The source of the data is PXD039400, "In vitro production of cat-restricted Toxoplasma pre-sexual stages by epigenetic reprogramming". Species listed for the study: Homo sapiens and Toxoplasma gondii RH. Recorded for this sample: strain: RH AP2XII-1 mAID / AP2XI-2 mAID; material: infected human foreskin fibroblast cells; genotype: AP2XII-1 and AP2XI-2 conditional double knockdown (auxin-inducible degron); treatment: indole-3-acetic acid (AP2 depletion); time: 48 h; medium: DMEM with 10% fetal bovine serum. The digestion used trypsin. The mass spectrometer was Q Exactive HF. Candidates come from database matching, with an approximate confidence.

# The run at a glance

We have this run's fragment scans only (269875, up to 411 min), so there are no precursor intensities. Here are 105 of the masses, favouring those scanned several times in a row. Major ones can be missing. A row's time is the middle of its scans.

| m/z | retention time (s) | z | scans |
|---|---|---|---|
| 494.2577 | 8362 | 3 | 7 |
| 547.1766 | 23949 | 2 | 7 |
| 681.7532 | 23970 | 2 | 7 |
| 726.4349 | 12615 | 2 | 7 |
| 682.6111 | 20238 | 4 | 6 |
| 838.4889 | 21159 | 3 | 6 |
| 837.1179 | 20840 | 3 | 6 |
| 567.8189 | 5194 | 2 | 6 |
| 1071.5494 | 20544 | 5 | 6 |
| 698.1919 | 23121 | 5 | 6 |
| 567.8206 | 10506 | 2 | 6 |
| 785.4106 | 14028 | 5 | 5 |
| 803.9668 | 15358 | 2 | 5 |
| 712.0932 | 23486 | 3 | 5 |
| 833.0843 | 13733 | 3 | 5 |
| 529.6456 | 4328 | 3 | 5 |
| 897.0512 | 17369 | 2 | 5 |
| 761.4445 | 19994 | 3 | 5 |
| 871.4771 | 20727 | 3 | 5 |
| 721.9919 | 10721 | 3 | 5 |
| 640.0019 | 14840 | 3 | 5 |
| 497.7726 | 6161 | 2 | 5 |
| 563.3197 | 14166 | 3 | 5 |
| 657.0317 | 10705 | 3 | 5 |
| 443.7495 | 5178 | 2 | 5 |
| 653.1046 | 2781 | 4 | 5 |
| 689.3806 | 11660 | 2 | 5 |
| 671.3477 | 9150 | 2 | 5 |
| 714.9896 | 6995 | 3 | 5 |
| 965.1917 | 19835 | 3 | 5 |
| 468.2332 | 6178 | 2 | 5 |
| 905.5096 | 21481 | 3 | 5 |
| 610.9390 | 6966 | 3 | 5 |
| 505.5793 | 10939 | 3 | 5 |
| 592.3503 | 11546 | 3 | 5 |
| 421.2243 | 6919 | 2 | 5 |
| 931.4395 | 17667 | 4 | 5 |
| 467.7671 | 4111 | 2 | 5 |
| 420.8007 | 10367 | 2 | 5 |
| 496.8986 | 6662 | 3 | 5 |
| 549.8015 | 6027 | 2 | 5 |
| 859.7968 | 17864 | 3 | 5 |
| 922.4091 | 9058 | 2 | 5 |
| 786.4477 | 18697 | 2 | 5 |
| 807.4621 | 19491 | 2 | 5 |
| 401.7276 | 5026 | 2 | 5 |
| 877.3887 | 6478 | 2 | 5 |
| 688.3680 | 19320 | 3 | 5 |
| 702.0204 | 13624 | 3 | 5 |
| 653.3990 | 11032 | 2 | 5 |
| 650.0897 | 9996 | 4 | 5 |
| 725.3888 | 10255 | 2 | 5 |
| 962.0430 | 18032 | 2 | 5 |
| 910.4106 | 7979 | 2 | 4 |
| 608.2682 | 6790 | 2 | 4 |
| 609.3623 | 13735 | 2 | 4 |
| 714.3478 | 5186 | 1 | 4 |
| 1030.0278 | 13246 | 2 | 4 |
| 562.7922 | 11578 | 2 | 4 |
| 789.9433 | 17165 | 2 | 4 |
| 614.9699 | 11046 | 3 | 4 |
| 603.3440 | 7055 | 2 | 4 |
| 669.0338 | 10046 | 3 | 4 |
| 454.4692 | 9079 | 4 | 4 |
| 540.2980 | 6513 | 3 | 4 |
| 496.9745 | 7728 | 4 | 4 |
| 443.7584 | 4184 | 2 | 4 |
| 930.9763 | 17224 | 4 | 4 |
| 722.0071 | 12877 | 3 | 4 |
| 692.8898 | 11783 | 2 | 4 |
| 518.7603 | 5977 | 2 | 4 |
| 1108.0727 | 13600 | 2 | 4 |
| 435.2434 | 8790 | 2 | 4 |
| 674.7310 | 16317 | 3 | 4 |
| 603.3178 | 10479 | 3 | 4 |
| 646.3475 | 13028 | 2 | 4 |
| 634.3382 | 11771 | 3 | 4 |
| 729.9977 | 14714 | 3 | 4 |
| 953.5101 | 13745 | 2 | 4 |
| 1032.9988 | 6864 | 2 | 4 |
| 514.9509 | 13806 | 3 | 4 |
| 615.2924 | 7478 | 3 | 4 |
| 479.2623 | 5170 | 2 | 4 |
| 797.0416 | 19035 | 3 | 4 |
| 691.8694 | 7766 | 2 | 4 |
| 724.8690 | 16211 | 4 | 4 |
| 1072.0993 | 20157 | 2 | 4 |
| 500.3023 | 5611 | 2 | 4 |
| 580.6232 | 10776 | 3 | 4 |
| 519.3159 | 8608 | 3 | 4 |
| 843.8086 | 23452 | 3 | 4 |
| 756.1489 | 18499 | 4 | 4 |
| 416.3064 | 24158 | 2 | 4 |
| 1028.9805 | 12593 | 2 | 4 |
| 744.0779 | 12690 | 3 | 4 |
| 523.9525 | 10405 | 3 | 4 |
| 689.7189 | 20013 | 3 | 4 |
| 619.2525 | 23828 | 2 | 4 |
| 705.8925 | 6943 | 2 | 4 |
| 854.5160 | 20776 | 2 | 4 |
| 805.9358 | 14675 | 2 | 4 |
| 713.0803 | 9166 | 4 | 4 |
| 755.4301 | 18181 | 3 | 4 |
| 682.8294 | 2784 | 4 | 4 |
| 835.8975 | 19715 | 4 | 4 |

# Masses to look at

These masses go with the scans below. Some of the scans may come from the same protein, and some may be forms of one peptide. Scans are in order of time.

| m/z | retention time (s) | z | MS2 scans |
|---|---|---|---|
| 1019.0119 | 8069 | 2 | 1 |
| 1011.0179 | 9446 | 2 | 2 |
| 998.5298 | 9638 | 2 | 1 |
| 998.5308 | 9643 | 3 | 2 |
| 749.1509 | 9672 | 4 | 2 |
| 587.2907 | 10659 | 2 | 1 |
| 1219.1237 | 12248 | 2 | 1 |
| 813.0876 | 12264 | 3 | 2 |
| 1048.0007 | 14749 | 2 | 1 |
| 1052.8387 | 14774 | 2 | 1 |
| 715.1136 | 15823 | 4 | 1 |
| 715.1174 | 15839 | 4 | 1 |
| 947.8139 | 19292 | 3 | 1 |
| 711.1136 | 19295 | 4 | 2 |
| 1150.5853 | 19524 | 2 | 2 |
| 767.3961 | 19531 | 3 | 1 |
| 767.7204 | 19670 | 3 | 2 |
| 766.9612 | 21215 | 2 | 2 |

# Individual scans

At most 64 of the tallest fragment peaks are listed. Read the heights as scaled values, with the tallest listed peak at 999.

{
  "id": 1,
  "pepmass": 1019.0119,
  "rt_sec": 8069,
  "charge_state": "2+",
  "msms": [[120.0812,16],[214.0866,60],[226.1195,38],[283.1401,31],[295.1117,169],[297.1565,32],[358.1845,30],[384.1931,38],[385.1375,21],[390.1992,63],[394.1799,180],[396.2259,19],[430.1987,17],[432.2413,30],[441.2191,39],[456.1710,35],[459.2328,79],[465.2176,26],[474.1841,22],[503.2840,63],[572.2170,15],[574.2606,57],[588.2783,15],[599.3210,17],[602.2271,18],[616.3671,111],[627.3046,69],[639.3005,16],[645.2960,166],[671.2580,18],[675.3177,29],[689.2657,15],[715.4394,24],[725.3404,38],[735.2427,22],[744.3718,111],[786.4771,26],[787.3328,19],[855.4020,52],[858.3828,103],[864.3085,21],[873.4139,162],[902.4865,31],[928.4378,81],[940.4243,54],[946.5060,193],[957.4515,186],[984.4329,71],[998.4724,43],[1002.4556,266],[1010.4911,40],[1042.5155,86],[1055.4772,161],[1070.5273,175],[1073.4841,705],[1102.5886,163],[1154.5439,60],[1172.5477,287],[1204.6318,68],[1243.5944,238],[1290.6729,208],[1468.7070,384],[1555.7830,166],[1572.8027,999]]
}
Rank 1: FM[Oxidation]VAPGQSTGVC[Carbamidomethyl]AVLINEK
How sure: 99%
From: Adenosine kinase (AK, Q9TVW2, Toxoplasma gondii)
Interpreted peaks:
mz,ion
1572.8027,y15
1290.6729,y12
946.5060,y8
394.1799,b3
295.1117,b2
1555.7830,y15-NH3
1102.5886,y10
616.3671,y5
390.1992,y3
503.2840,y4
1010.4911,prec-NH3++
226.1195,internal-APG
283.1401,internal-PGQ
465.2176,b4
786.4771,y7
715.4394,y6
120.0812,Imm-F

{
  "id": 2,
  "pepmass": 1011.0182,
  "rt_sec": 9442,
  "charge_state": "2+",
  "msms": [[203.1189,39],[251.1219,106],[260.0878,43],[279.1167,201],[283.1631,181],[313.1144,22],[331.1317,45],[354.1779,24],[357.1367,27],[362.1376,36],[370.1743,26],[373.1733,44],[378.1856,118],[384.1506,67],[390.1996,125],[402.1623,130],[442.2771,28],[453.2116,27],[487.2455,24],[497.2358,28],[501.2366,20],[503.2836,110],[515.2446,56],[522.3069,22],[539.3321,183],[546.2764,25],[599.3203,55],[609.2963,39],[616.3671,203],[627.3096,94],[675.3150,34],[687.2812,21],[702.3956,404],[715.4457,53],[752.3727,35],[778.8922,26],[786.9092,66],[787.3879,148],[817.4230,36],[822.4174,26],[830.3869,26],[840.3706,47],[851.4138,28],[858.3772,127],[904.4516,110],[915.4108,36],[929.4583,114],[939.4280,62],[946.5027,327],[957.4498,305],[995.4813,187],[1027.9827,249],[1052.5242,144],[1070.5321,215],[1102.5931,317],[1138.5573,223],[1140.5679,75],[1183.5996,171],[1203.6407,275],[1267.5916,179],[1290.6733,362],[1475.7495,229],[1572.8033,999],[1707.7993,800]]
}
Relative to scan 1, the neutral mass is about 15.99 Da lighter. Recurring here: scan 1's y3, y4, y5, y8, y10, y12 and y15. Shifted by that mass: scan 1's b2 to 279.1167, b3 to 378.1856.
Rank 1: FMVAPGQSTGVC[Carbamidomethyl]AVLINEK
How sure: 99%
From: Adenosine kinase (AK, Q9TVW2, Toxoplasma gondii)
Interpreted peaks:
mz,ion
1572.8033,y15
1290.6733,y12
946.5027,y8
1102.5931,y10
1203.6407,y11
1475.7495,y14
616.3671,y5
279.1167,b2
390.1996,y3
378.1856,b3
503.2836,y4
251.1219,a2
786.9092,y15++
373.1733,y3-NH3
370.1743,internal-PGQS
822.4174,y16++
546.2764,b5
354.1779,internal-APGQ
Another precursor seems to contribute: SGDAAIVDM[Oxidation]VPGKPM[Oxidation]C[Carbamidomethyl]VESFSDYPPLGR (3+), giving b3 260.0878, b5 402.1623, y4 442.2771, b6 515.2446, y5 539.3321, y6 702.3956, y7 817.4230, y8 904.4516, y10 1138.5573, y11 1267.5916

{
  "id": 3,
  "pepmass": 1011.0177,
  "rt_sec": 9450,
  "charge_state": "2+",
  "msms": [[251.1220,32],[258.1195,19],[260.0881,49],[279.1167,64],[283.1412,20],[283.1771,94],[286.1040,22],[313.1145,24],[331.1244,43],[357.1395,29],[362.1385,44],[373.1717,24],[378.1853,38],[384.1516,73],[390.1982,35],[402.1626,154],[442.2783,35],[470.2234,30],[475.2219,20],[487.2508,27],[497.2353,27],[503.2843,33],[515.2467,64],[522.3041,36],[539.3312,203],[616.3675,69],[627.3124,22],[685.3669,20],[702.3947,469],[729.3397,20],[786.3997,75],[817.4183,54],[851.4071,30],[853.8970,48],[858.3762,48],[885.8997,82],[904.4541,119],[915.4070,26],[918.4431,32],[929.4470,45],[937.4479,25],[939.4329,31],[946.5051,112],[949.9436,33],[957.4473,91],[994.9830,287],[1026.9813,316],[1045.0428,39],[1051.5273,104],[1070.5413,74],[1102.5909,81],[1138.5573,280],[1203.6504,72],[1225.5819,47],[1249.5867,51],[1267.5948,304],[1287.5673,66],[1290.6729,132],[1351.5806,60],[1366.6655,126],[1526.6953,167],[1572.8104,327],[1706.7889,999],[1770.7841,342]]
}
Same precursor as scan 2 and at about the same time. Shared peaks include scan 2's y3, y4, y5, y8, y10, y11, y12 and y15.
Rank 1: FMVAPGQSTGVC[Carbamidomethyl]AVLINEK
How sure: 99%
From: Adenosine kinase (AK, Q9TVW2, Toxoplasma gondii)
Interpreted peaks:
mz,ion
1572.8104,y15
1290.6729,y12
946.5051,y8
1102.5909,y10
1203.6504,y11
616.3675,y5
279.1167,b2
378.1853,b3
390.1982,y3
503.2843,y4
251.1220,a2
373.1717,y3-NH3
Another precursor seems to contribute: SGDAAIVDM[Oxidation]VPGKPM[Oxidation]C[Carbamidomethyl]VESFSDYPPLGR (3+), giving b3 260.0881, b4 331.1244, b5 402.1626, y4 442.2783, b6 515.2467, y5 539.3312, y6 702.3947, b8 729.3397, y7 817.4183, y8 904.4541, y9 1051.5273, y10 1138.5573, y11 1267.5948, y12 1366.6655, y13 1526.6953, y15 1770.7841

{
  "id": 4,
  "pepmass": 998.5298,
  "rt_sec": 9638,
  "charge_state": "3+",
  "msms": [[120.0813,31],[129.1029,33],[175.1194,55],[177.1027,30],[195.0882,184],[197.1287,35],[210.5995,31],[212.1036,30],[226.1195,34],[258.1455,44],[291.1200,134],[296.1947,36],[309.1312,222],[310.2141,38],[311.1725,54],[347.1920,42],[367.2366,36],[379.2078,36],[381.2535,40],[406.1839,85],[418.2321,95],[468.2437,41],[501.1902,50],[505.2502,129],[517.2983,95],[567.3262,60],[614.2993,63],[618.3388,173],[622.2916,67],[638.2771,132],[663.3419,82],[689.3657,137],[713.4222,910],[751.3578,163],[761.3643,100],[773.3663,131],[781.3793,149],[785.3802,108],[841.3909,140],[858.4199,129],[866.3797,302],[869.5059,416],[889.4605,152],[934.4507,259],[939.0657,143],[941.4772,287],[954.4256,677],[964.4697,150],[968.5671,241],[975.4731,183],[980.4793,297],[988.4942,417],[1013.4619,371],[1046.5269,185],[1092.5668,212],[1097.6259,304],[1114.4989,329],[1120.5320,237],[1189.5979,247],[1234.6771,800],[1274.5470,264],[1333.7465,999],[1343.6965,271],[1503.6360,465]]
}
Rank 1: GHNPVIAAEQTADGTVVVHEVGVPVVAAEK
How sure: 99%
From: Adenosine kinase (AK, Q9TVW2, Toxoplasma gondii)
Interpreted peaks:
mz,ion
1333.7465,y13
713.4222,y7
1234.6771,y12
869.5059,y9
1097.6259,y11
1189.5979,b12
968.5671,y10
309.1312,b3
195.0882,b2
618.3388,b6
889.4605,b9
781.3793,b16++
689.3657,b7
291.1200,b3-H2O
505.2502,b5
418.2321,y4
517.2983,y5
406.1839,b4
311.1725,internal-NPV
258.1455,y2-H2O
347.1920,y3
310.2141,internal-PVI
367.2366,internal-PVVA
296.1947,internal-VPV
197.1287,internal-PV
129.1029,y1-H2O
212.1036,internal-NP

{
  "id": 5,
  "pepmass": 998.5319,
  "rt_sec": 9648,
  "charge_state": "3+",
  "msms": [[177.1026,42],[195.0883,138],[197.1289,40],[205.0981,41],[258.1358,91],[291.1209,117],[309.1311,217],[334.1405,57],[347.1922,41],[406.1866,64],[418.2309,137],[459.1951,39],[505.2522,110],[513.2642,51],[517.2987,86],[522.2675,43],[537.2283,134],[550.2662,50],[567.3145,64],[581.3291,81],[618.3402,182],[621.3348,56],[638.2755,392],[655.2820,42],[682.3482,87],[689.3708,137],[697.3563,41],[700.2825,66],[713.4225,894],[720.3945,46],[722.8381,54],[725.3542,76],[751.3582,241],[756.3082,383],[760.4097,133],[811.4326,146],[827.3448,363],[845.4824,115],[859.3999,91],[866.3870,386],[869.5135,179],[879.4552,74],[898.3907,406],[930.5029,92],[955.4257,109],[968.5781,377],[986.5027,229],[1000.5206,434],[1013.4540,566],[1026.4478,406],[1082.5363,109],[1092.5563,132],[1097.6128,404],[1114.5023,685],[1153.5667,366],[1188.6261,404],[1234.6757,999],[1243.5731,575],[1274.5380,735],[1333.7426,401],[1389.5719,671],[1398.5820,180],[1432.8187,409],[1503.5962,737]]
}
Same precursor as scan 4 and at about the same time. Recurring here: that scan's y4, y5, y7, y9, y10, y11, y12 and y13.
Rank 1: GHNPVIAAEQTADGTVVVHEVGVPVVAAEK
How sure: 99%
From: Adenosine kinase (AK, Q9TVW2, Toxoplasma gondii)
Interpreted peaks:
mz,ion
1234.6757,y12
713.4225,y7
1432.8187,y14
1097.6128,y11
1188.6261,y24++
1333.7426,y13
968.5781,y10
309.1311,b3
618.3402,b6
869.5135,y9
195.0883,b2
418.2309,y4
689.3708,b7
760.4097,b8
291.1209,b3-H2O
845.4824,y17++
505.2522,b5
1082.5363,b22-H2O++
517.2987,y5
581.3291,internal-PVIAAE
406.1866,b4
567.3145,internal-PVVAAE
722.8381,b15-H2O++
347.1922,y3

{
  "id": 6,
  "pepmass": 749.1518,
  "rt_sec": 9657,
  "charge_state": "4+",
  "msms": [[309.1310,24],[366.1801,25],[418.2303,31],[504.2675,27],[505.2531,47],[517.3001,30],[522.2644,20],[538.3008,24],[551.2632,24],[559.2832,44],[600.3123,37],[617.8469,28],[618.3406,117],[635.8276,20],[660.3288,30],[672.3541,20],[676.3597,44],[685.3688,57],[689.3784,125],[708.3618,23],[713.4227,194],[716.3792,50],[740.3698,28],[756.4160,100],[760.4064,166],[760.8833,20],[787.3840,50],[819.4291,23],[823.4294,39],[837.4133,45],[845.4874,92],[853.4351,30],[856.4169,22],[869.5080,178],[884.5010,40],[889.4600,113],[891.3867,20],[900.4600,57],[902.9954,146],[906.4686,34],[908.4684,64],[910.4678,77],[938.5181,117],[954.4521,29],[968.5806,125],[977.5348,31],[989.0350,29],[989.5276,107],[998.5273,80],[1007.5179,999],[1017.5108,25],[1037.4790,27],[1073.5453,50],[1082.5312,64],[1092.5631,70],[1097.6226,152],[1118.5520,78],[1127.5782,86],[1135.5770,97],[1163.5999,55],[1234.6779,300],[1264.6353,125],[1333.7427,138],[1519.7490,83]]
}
The same neutral mass as scan 5, at another charge and at about the same time. The peaks in common include scan 5's y5, y7, y9, y10, y11, y12, y13 and y17++.
Rank 1: GHNPVIAAEQTADGTVVVHEVGVPVVAAEK
How sure: 99%
From: Adenosine kinase (AK, Q9TVW2, Toxoplasma gondii)
Interpreted peaks:
mz,ion
1234.6779,y12
713.4227,y7
869.5080,y9
760.4064,b8
1097.6226,y11
902.9954,y18++
1333.7427,y13
689.3784,b7
968.5806,y10
618.3406,b6
938.5181,y19++
889.4600,b9
845.4874,y17++
998.5273,prec+++
1118.5520,b11
1082.5312,b22-H2O++
505.2531,b5
418.2303,y4
517.3001,y5
989.0350,y20++
617.8469,y12++
1017.5108,b10
366.1801,internal-VHE
309.1310,b3
551.2632,b11-NH3++
672.3541,b7-NH3

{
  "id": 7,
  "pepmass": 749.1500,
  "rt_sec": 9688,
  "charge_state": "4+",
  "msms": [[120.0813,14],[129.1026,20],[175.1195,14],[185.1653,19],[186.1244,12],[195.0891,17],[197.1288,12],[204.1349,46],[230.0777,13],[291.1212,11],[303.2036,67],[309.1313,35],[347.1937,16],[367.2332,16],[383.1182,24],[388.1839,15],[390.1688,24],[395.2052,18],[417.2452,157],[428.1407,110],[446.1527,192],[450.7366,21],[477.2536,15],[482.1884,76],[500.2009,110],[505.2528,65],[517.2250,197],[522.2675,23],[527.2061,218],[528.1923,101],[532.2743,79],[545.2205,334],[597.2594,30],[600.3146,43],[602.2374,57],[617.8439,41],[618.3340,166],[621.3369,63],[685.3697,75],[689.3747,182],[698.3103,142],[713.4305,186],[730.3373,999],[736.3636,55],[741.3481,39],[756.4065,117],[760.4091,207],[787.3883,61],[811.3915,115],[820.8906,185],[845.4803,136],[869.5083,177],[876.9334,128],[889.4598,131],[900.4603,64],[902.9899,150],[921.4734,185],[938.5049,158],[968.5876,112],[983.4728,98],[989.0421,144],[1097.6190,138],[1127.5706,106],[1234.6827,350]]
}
The same neutral mass as scan 5, in a different charge state. Shared peaks include that scan's b8, y3, y7, y9, y10, y11, y12 and y17++.
Rank 1: GHNPVIAAEQTADGTVVVHEVGVPVVAAEK
How sure: 99%
From: Adenosine kinase (AK, Q9TVW2, Toxoplasma gondii)
Interpreted peaks:
mz,ion
1234.6827,y12
760.4091,b8
713.4305,y7
689.3747,b7
869.5083,y9
618.3340,b6
938.5049,y19++
902.9899,y18++
989.0421,y20++
1097.6190,y11
845.4803,y17++
889.4598,b9
968.5876,y10
505.2528,b5
600.3146,b6-H2O
617.8439,y12++
309.1313,b3
129.1026,y1-H2O
195.0891,b2
347.1937,y3
367.2332,internal-PVVA
291.1212,b3-H2O

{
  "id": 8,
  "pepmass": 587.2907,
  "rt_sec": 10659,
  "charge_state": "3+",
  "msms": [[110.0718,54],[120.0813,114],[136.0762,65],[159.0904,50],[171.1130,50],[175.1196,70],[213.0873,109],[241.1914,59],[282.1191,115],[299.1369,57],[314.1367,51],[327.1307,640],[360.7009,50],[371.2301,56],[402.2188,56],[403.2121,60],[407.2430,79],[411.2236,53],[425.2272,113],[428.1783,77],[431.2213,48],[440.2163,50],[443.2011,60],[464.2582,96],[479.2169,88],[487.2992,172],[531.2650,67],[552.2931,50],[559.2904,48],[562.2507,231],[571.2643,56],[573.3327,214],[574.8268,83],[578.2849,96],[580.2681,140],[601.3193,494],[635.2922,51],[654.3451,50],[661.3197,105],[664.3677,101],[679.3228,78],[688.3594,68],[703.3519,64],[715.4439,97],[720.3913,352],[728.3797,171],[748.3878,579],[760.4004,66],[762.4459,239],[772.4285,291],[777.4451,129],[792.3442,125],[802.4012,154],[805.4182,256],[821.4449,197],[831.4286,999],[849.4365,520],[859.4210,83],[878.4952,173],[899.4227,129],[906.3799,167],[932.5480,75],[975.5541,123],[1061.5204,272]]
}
Rank 1: not identified

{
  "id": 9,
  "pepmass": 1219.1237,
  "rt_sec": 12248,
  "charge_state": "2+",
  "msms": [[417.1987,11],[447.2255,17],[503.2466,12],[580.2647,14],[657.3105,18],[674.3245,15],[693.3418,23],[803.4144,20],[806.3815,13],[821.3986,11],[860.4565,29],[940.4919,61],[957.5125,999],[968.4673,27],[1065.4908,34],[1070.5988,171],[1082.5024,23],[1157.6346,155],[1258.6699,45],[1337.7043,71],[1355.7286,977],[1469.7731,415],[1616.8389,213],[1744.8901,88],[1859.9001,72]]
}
Rank 1: IYSTLDQFNPTSLPGGSALNSVR
How sure: 90%
From: Adenosine kinase (AK, Q9TVW2, Toxoplasma gondii)
Interpreted peaks:
mz,ion
957.5125,y10
1355.7286,y14
1469.7731,y15
1616.8389,y16
1070.5988,y11
1157.6346,y12
1744.8901,y17
1859.9001,y18
1337.7043,y14-H2O
940.4919,y10-NH3
1258.6699,y13
1065.4908,b9-NH3
860.4565,y9
968.4673,b8
1082.5024,b9
693.3418,b6
447.2255,b4-H2O
821.3986,b7
417.1987,internal-STLD

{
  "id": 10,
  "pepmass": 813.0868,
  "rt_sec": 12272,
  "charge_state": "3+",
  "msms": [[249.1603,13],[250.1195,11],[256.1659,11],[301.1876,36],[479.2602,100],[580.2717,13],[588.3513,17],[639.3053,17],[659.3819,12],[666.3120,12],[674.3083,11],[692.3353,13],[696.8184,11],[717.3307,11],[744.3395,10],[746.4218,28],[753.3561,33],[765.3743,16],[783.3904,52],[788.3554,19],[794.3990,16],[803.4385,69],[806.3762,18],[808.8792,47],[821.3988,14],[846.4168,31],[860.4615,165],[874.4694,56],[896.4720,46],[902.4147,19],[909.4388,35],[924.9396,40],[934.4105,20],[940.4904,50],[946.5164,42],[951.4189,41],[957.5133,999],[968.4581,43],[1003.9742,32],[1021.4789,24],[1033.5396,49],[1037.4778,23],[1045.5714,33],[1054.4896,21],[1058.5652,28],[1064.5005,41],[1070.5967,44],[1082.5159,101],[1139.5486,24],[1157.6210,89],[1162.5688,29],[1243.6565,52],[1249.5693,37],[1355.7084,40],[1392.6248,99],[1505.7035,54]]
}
Same neutral mass as scan 9, in a different charge state and at about the same time. Recurring here: that scan's b7, b8, b9, y9, y10, y11, y12 and y14.
Rank 1: IYSTLDQFNPTSLPGGSALNSVR
How sure: 99%
From: Adenosine kinase (AK, Q9TVW2, Toxoplasma gondii)
Interpreted peaks:
mz,ion
957.5133,y10
860.4615,y9
1082.5159,b9
479.2602,y10++
1157.6210,y12
803.4385,y8
940.4904,y10-NH3
1070.5967,y11
968.4581,b8
1064.5005,b9-H2O
1355.7084,y14
1162.5688,y22++
746.4218,y7
588.3513,y5
821.3988,b7
249.1603,a2
659.3819,y6

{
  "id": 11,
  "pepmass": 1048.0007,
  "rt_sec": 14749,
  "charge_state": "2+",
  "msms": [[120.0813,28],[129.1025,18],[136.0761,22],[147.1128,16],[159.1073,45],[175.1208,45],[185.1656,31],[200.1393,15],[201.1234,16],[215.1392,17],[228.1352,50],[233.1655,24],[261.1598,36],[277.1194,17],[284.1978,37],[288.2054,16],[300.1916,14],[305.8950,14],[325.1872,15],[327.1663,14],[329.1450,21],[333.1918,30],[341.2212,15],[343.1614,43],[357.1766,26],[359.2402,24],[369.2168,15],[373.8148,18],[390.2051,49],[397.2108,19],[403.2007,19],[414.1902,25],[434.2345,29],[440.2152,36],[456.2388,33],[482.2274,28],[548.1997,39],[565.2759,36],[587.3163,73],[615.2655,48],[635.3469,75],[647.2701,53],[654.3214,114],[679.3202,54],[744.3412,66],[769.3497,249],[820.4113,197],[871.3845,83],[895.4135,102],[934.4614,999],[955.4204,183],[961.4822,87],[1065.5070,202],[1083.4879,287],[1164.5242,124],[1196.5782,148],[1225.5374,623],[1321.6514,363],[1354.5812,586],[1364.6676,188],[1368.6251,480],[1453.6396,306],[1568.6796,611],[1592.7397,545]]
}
Rank 1: SVLNLDVEC[Carbamidomethyl]MPSDFEALR
How sure: 99%
From: Putative septum formation protein maf (TGRH88_009560, A0A7J6KEV7, Toxoplasma gondii)
Interpreted peaks:
mz,ion
934.4614,y8
1225.5374,y10
1568.6796,y13
1354.5812,y11
1453.6396,y12
1065.5070,y9
635.3469,y5
647.2701,internal-PSDFEA
228.1352,internal-LN
175.1208,y1
343.1614,internal-NLD
120.0813,Imm-F
359.2402,y3
397.2108,b4-NH3
277.1194,internal-FE
288.2054,y2
341.2212,internal-LNL
200.1393,internal-LN-CO
300.1916,b3

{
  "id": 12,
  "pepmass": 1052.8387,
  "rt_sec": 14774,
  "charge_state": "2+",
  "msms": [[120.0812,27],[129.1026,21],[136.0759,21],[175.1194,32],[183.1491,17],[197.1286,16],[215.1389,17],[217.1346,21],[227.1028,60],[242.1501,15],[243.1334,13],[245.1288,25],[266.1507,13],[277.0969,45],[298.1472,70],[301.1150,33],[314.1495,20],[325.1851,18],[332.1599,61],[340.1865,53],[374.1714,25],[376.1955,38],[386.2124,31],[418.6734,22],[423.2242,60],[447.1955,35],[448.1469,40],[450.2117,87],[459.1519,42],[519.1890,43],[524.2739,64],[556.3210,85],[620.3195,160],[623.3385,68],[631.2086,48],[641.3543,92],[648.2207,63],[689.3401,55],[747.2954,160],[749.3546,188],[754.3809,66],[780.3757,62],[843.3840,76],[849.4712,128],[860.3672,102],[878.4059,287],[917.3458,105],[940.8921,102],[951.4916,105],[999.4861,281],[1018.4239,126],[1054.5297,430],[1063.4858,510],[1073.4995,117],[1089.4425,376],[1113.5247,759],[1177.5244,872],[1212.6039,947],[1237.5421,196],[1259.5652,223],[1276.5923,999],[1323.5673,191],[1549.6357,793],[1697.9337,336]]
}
Rank 1: no peptide assigned
Some peaks fit a peptide that may have been co-isolated: GNEM[Oxidation]AEVLTEFPELTTVVNGQEEGIM[Oxidation]QR (3+), giving y1 175.1194, b3 301.1150, b4 448.1469, y3 450.2117, b5 519.1890, y5 620.3195, b7 747.2954, y7 878.4059, y9 1063.4858, y10 1177.5244, b11 1237.5421, y11 1276.5923

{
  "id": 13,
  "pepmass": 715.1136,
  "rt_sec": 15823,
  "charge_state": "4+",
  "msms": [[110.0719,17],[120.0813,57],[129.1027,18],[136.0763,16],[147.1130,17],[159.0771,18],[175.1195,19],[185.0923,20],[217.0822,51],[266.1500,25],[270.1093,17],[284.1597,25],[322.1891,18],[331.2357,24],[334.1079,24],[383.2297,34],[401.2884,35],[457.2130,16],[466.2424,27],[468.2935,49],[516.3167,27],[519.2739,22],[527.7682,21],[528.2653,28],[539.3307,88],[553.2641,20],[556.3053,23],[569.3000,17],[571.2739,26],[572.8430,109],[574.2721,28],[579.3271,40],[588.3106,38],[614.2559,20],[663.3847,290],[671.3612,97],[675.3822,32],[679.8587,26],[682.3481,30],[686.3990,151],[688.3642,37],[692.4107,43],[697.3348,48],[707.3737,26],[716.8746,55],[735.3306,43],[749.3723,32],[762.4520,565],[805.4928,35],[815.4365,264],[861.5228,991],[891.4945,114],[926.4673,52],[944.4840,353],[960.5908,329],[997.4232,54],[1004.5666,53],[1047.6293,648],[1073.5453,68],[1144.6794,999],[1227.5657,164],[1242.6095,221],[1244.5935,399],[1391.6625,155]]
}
Rank 1: DAM[Oxidation]QSLLLHTNILFGNEEEFAHLAK
How sure: 90%
From: Adenosine kinase (AK, Q9TVW2, Toxoplasma gondii)
Interpreted peaks:
mz,ion
1244.5935,y11
944.4840,y8
815.4365,y7
1227.5657,y11-NH3
1391.6625,y12
686.3990,y6
539.3307,y5
120.0813,Imm-F
926.4673,y8-H2O
468.2935,y4
528.2653,y9-H2O++
466.2424,internal-LHTN
334.1079,b3
331.2357,y3
129.1027,y1-H2O
322.1891,internal-AHL
159.0771,a2
270.1093,b3-CH4SO
110.0719,Imm-H
147.1130,y1

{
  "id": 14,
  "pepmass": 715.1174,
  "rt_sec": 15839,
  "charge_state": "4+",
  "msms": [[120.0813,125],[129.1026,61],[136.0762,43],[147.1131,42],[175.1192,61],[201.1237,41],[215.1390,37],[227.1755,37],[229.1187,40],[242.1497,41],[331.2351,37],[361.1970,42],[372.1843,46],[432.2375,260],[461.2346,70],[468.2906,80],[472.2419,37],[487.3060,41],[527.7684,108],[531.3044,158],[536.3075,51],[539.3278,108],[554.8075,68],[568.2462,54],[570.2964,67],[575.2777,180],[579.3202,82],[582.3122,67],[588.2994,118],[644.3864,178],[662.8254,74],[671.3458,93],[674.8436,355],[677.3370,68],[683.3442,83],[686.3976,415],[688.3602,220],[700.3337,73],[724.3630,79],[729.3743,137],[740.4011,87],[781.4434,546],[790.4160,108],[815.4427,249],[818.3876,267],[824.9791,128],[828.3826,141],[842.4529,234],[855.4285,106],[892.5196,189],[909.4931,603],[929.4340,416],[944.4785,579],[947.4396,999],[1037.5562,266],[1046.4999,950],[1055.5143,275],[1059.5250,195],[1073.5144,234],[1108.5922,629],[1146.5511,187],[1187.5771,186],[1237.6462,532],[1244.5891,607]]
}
The same precursor as scan 13 and at about the same time. Shared peaks include scan 13's y1, y3, y4, y5, y6, y7, y8 and y11.
Rank 1: DAM[Oxidation]QSLLLHTNILFGNEEEFAHLAK
How sure: 90%
From: Adenosine kinase (AK, Q9TVW2, Toxoplasma gondii)
Interpreted peaks:
mz,ion
1244.5891,y11
944.4785,y8
686.3976,y6
1055.5143,y9-H2O
815.4427,y7
1073.5144,y9
1187.5771,y10
120.0813,Imm-F
539.3278,y5
468.2906,y4
677.3370,b12++
129.1026,y1-H2O
147.1131,y1
201.1237,y2-NH3
331.2351,y3
Another precursor seems to contribute: TKQETETEVVETLQEAQQHLVAWR (4+), giving y1 175.1192, y2 361.1970, y3 432.2375, y4 531.3044, b5 588.2994, y5 644.3864, y6 781.4434, b7 818.3876, y8 1037.5562, b9 1046.4999, y9 1108.5922, y10 1237.6462

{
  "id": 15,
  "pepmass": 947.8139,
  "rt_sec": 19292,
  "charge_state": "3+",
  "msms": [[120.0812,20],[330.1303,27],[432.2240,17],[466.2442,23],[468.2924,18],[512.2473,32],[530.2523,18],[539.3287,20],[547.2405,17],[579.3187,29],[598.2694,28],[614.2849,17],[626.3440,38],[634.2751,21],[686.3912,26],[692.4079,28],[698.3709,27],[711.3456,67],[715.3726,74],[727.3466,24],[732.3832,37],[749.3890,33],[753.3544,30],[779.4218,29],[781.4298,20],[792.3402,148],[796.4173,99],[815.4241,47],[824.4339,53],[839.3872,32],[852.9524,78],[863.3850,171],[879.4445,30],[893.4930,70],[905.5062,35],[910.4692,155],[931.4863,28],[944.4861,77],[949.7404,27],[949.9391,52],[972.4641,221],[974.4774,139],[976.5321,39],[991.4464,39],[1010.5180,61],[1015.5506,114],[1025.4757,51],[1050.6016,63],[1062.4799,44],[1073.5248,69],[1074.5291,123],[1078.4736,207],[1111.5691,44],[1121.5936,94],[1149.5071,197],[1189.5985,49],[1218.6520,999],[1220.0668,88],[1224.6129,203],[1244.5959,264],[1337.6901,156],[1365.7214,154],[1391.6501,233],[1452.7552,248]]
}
Against scan 13, the neutral mass is about 16.01 Da lighter. Recurring here: that scan's y4, y5, y6, y8, y11 and y12.
Rank 1: DAMQSLLLHTNILFGNEEEFAHLAK
How sure: 90%
From: Adenosine kinase (AK, Q9TVW2, Toxoplasma gondii)
Interpreted peaks:
mz,ion
1244.5959,y11
1391.6501,y12
1224.6129,b11
1337.6901,b12
944.4861,y8
1073.5248,y9
686.3912,y6
539.3287,y5
120.0812,Imm-F
468.2924,y4
614.2849,y11-NH3++

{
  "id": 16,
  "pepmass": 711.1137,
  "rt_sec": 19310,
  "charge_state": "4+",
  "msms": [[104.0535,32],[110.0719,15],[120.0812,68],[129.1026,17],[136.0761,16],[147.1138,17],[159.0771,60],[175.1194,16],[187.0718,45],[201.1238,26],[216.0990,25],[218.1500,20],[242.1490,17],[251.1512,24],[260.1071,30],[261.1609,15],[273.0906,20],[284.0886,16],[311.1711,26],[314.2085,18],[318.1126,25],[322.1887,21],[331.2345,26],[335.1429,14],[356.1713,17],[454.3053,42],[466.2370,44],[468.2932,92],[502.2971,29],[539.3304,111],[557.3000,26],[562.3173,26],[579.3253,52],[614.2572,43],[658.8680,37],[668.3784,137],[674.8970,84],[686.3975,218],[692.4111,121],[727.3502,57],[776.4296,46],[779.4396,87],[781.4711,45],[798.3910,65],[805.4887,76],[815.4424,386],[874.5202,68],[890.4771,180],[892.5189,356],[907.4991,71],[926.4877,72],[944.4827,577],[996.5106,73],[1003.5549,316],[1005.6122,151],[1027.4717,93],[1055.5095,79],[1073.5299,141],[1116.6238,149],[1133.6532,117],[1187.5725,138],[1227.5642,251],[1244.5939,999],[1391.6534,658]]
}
The same neutral mass as scan 15, in a different charge state and at about the same time. Recurring here: that scan's y4, y5, y6, y8, y9, y11 and y12.
Rank 1: DAMQSLLLHTNILFGNEEEFAHLAK
How sure: 99%
From: Adenosine kinase (AK, Q9TVW2, Toxoplasma gondii)
Interpreted peaks:
mz,ion
1244.5939,y11
1391.6534,y12
944.4827,y8
815.4424,y7
1227.5642,y11-NH3
686.3975,y6
1073.5299,y9
1187.5725,y10
539.3304,y5
468.2932,y4
1055.5095,y9-H2O
120.0812,Imm-F
159.0771,a2
187.0718,b2
104.0535,Imm-M
260.1071,internal-MQ
331.2345,y3
201.1238,y2-NH3
318.1126,b3
216.0990,internal-QS
251.1512,internal-LH
322.1887,internal-AHL
218.1500,y2
314.2085,y3-NH3
129.1026,y1-H2O
147.1138,y1
356.1713,internal-FAH
110.0719,Imm-H
261.1609,internal-LF

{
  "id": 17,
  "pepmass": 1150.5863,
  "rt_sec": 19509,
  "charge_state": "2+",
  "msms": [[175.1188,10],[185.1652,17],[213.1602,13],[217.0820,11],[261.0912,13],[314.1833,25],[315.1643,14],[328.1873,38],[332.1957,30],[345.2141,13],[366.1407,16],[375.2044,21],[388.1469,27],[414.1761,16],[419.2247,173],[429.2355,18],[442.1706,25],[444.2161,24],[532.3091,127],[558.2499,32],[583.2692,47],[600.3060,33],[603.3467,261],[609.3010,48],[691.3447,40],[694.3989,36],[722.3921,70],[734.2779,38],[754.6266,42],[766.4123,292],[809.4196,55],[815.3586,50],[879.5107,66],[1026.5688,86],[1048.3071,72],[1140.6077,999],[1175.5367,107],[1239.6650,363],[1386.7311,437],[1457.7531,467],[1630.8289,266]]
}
Rank 1: IVDTNGAGDAFVGGFLYALSQGK
How sure: 99%
From: Adenosine kinase (AK, Q9TVW2, Toxoplasma gondii)
Interpreted peaks:
mz,ion
1140.6077,y11
1386.7311,y13
1239.6650,y12
766.4123,y7
603.3467,y6
419.2247,y4
532.3091,y5
1026.5688,y9
583.2692,b6-NH3
328.1873,b3
600.3060,b6
332.1957,y3
388.1469,internal-DTNG
314.1833,y3-H2O
375.2044,internal-AFVG
429.2355,b4
185.1652,a2
315.1643,y3-NH3
213.1602,b2
217.0820,internal-DT

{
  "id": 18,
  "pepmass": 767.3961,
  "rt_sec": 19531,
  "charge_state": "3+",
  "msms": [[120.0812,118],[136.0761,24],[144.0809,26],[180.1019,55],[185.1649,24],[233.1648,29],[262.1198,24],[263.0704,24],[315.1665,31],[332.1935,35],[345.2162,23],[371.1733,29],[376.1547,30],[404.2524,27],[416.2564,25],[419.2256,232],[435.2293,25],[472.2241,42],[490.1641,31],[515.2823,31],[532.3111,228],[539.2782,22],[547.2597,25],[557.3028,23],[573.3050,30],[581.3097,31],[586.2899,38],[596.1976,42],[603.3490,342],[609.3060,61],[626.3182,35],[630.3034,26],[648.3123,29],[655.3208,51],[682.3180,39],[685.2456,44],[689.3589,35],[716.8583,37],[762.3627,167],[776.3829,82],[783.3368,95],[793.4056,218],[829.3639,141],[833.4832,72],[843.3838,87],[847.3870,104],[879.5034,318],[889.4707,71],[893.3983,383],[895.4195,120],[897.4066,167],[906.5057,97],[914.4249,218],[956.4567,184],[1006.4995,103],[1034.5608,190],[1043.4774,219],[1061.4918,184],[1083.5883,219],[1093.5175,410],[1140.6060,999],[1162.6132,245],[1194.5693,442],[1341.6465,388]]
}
The same neutral mass as scan 17, in a different charge state and at about the same time. Recurring here: scan 17's y3, y4, y5, y6 and y11.
Rank 1: IVDTNGAGDAFVGGFLYALSQGK
How sure: 90%
From: Adenosine kinase (AK, Q9TVW2, Toxoplasma gondii)
Interpreted peaks:
mz,ion
1140.6060,y11
603.3490,y6
879.5034,y8
419.2256,y4
532.3111,y5
1043.4774,b11-H2O
1083.5883,y10
914.4249,b10
1061.4918,b11
897.4066,b10-NH3
120.0812,Imm-F
843.3838,b9
332.1935,y3
315.1665,y3-NH3
515.2823,y5-NH3
262.1198,internal-GGF
185.1649,a2
136.0761,Imm-Y

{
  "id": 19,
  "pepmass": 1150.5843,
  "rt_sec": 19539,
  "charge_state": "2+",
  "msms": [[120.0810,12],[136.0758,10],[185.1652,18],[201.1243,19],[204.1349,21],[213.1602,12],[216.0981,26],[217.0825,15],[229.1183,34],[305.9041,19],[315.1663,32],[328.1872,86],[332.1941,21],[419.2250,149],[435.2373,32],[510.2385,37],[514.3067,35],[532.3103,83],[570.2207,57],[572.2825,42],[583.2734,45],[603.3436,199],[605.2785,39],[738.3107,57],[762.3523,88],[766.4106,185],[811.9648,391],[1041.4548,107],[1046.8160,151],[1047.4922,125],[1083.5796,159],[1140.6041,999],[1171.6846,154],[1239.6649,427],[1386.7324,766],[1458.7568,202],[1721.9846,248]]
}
Same precursor as scan 17. Recurring here: scan 17's y3, y4, y5, y6, y7, y11, y12 and y13.
Rank 1: IVDTNGAGDAFVGGFLYALSQGK
How sure: 99%
From: Adenosine kinase (AK, Q9TVW2, Toxoplasma gondii)
Interpreted peaks:
mz,ion
1140.6041,y11
1386.7324,y13
1239.6649,y12
603.3436,y6
766.4106,y7
1083.5796,y10
419.2250,y4
328.1872,b3
532.3103,y5
583.2734,b6-NH3
315.1663,y3-NH3
216.0981,internal-TN
204.1349,y2
332.1941,y3
201.1243,internal-LS
185.1652,a2
217.0825,internal-DT
213.1602,b2
120.0810,Imm-F
136.0758,Imm-Y

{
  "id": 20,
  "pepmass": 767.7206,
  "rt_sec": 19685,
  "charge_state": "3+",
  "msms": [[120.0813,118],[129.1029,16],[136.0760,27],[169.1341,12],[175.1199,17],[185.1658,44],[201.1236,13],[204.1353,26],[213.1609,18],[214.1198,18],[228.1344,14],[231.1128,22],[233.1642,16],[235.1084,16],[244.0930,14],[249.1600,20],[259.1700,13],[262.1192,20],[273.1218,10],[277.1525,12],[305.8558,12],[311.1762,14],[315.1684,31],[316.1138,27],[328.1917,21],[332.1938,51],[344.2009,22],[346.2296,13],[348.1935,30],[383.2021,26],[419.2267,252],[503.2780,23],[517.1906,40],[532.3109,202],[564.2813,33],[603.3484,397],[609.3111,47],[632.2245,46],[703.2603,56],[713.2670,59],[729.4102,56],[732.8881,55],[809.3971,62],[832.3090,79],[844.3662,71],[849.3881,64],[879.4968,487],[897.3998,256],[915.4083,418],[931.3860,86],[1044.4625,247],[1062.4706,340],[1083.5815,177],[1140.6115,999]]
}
Against scan 18, this peptide measures about 0.97 Da heavier. The peaks in common include that scan's y3, y4, y5, y6, y8, y10 and y11. Shifted by that mass: scan 18's b9 to 844.3662, b10 to 915.4083, b11 to 1062.4706.
Rank 1: IVDTN[Deamidated]GAGDAFVGGFLYALSQGK
How sure: 90%
From: Adenosine kinase (AK, Q9TVW2, Toxoplasma gondii)
Interpreted peaks:
mz,ion
1140.6115,y11
879.4968,y8
915.4083,b10
603.3484,y6
1062.4706,b11
897.3998,b10-H2O
419.2267,y4
1044.4625,b11-H2O
532.3109,y5
1083.5815,y10
120.0813,Imm-F
844.3662,b9
332.1938,y3
185.1658,a2
315.1684,y3-NH3
348.1935,internal-LYA
136.0760,Imm-Y
204.1353,y2
328.1917,b3
262.1192,internal-GGF
213.1609,b2
214.1198,internal-VGG
235.1084,internal-YA
129.1029,y1-H2O
244.0930,internal-N[Deamidated]GA
201.1236,internal-LS
273.1218,internal-SQG

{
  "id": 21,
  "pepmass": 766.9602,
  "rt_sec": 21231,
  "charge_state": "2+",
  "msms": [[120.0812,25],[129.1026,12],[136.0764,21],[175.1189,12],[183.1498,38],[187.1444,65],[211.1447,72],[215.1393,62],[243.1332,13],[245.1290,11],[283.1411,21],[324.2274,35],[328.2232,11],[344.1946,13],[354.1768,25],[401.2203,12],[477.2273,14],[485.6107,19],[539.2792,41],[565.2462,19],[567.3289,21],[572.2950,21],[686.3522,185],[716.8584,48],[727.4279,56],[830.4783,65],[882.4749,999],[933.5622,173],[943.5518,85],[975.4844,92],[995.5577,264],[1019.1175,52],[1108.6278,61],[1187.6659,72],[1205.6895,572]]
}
Rank 1: TLLPLLPVFGSFTK
How sure: 99%
From: Putative septum formation protein maf (TGRH88_009560, A0A7J6KEV7, Toxoplasma gondii)
Interpreted peaks:
mz,ion
882.4749,y8
1205.6895,y11
995.5577,y9
686.3522,y6
211.1447,internal-LP
187.1444,a2
215.1393,b2
1108.6278,y10
539.2792,y5
183.1498,internal-LP-CO
324.2274,internal-LLP
120.0812,Imm-F
344.1946,internal-PVF
401.2203,internal-PVFG
129.1026,y1-H2O
328.2232,b3

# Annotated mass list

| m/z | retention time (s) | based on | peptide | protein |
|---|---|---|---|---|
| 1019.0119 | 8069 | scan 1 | FM[Oxidation]VAPGQSTGVC[Carbamidomethyl]AVLINEK | AK |
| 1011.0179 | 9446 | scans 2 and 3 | FMVAPGQSTGVC[Carbamidomethyl]AVLINEK | AK |
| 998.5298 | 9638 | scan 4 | GHNPVIAAEQTADGTVVVHEVGVPVVAAEK | AK |
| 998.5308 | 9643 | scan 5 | GHNPVIAAEQTADGTVVVHEVGVPVVAAEK | AK |
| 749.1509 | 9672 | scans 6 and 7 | GHNPVIAAEQTADGTVVVHEVGVPVVAAEK | AK |
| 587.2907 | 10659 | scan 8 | unassigned | - |
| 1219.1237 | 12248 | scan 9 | IYSTLDQFNPTSLPGGSALNSVR | AK |
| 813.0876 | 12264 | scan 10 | IYSTLDQFNPTSLPGGSALNSVR | AK |
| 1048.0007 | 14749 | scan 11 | SVLNLDVEC[Carbamidomethyl]MPSDFEALR | Putative septum formation protein maf (A0A7J6KEV7) |
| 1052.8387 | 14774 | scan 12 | unassigned | - |
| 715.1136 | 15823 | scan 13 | DAM[Oxidation]QSLLLHTNILFGNEEEFAHLAK | AK |
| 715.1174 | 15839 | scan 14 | DAM[Oxidation]QSLLLHTNILFGNEEEFAHLAK | AK |
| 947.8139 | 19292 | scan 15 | DAMQSLLLHTNILFGNEEEFAHLAK | AK |
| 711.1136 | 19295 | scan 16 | DAMQSLLLHTNILFGNEEEFAHLAK | AK |
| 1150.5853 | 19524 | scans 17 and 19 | IVDTNGAGDAFVGGFLYALSQGK | AK |
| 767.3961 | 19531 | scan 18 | IVDTNGAGDAFVGGFLYALSQGK | AK |
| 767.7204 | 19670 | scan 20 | IVDTN[Deamidated]GAGDAFVGGFLYALSQGK | AK |
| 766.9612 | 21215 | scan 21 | TLLPLLPVFGSFTK | Putative septum formation protein maf (A0A7J6KEV7) |

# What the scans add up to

- Scans 1, 2, 3, 4, 5, 6, 7, 9, 10, 13, 14, 15, 16, 17, 18, 19 and 20: 5 peptides of Adenosine kinase (AK, Q9TVW2, Toxoplasma gondii). These scans cover residues 54-76, 116-134, 208-232 and 280-332 of its 363 residues.
- Scans 11 and 21: 2 peptides of Putative septum formation protein maf (TGRH88_009560, A0A7J6KEV7, Toxoplasma gondii). These scans cover residues 19-32 and 94-111 of its 390 residues.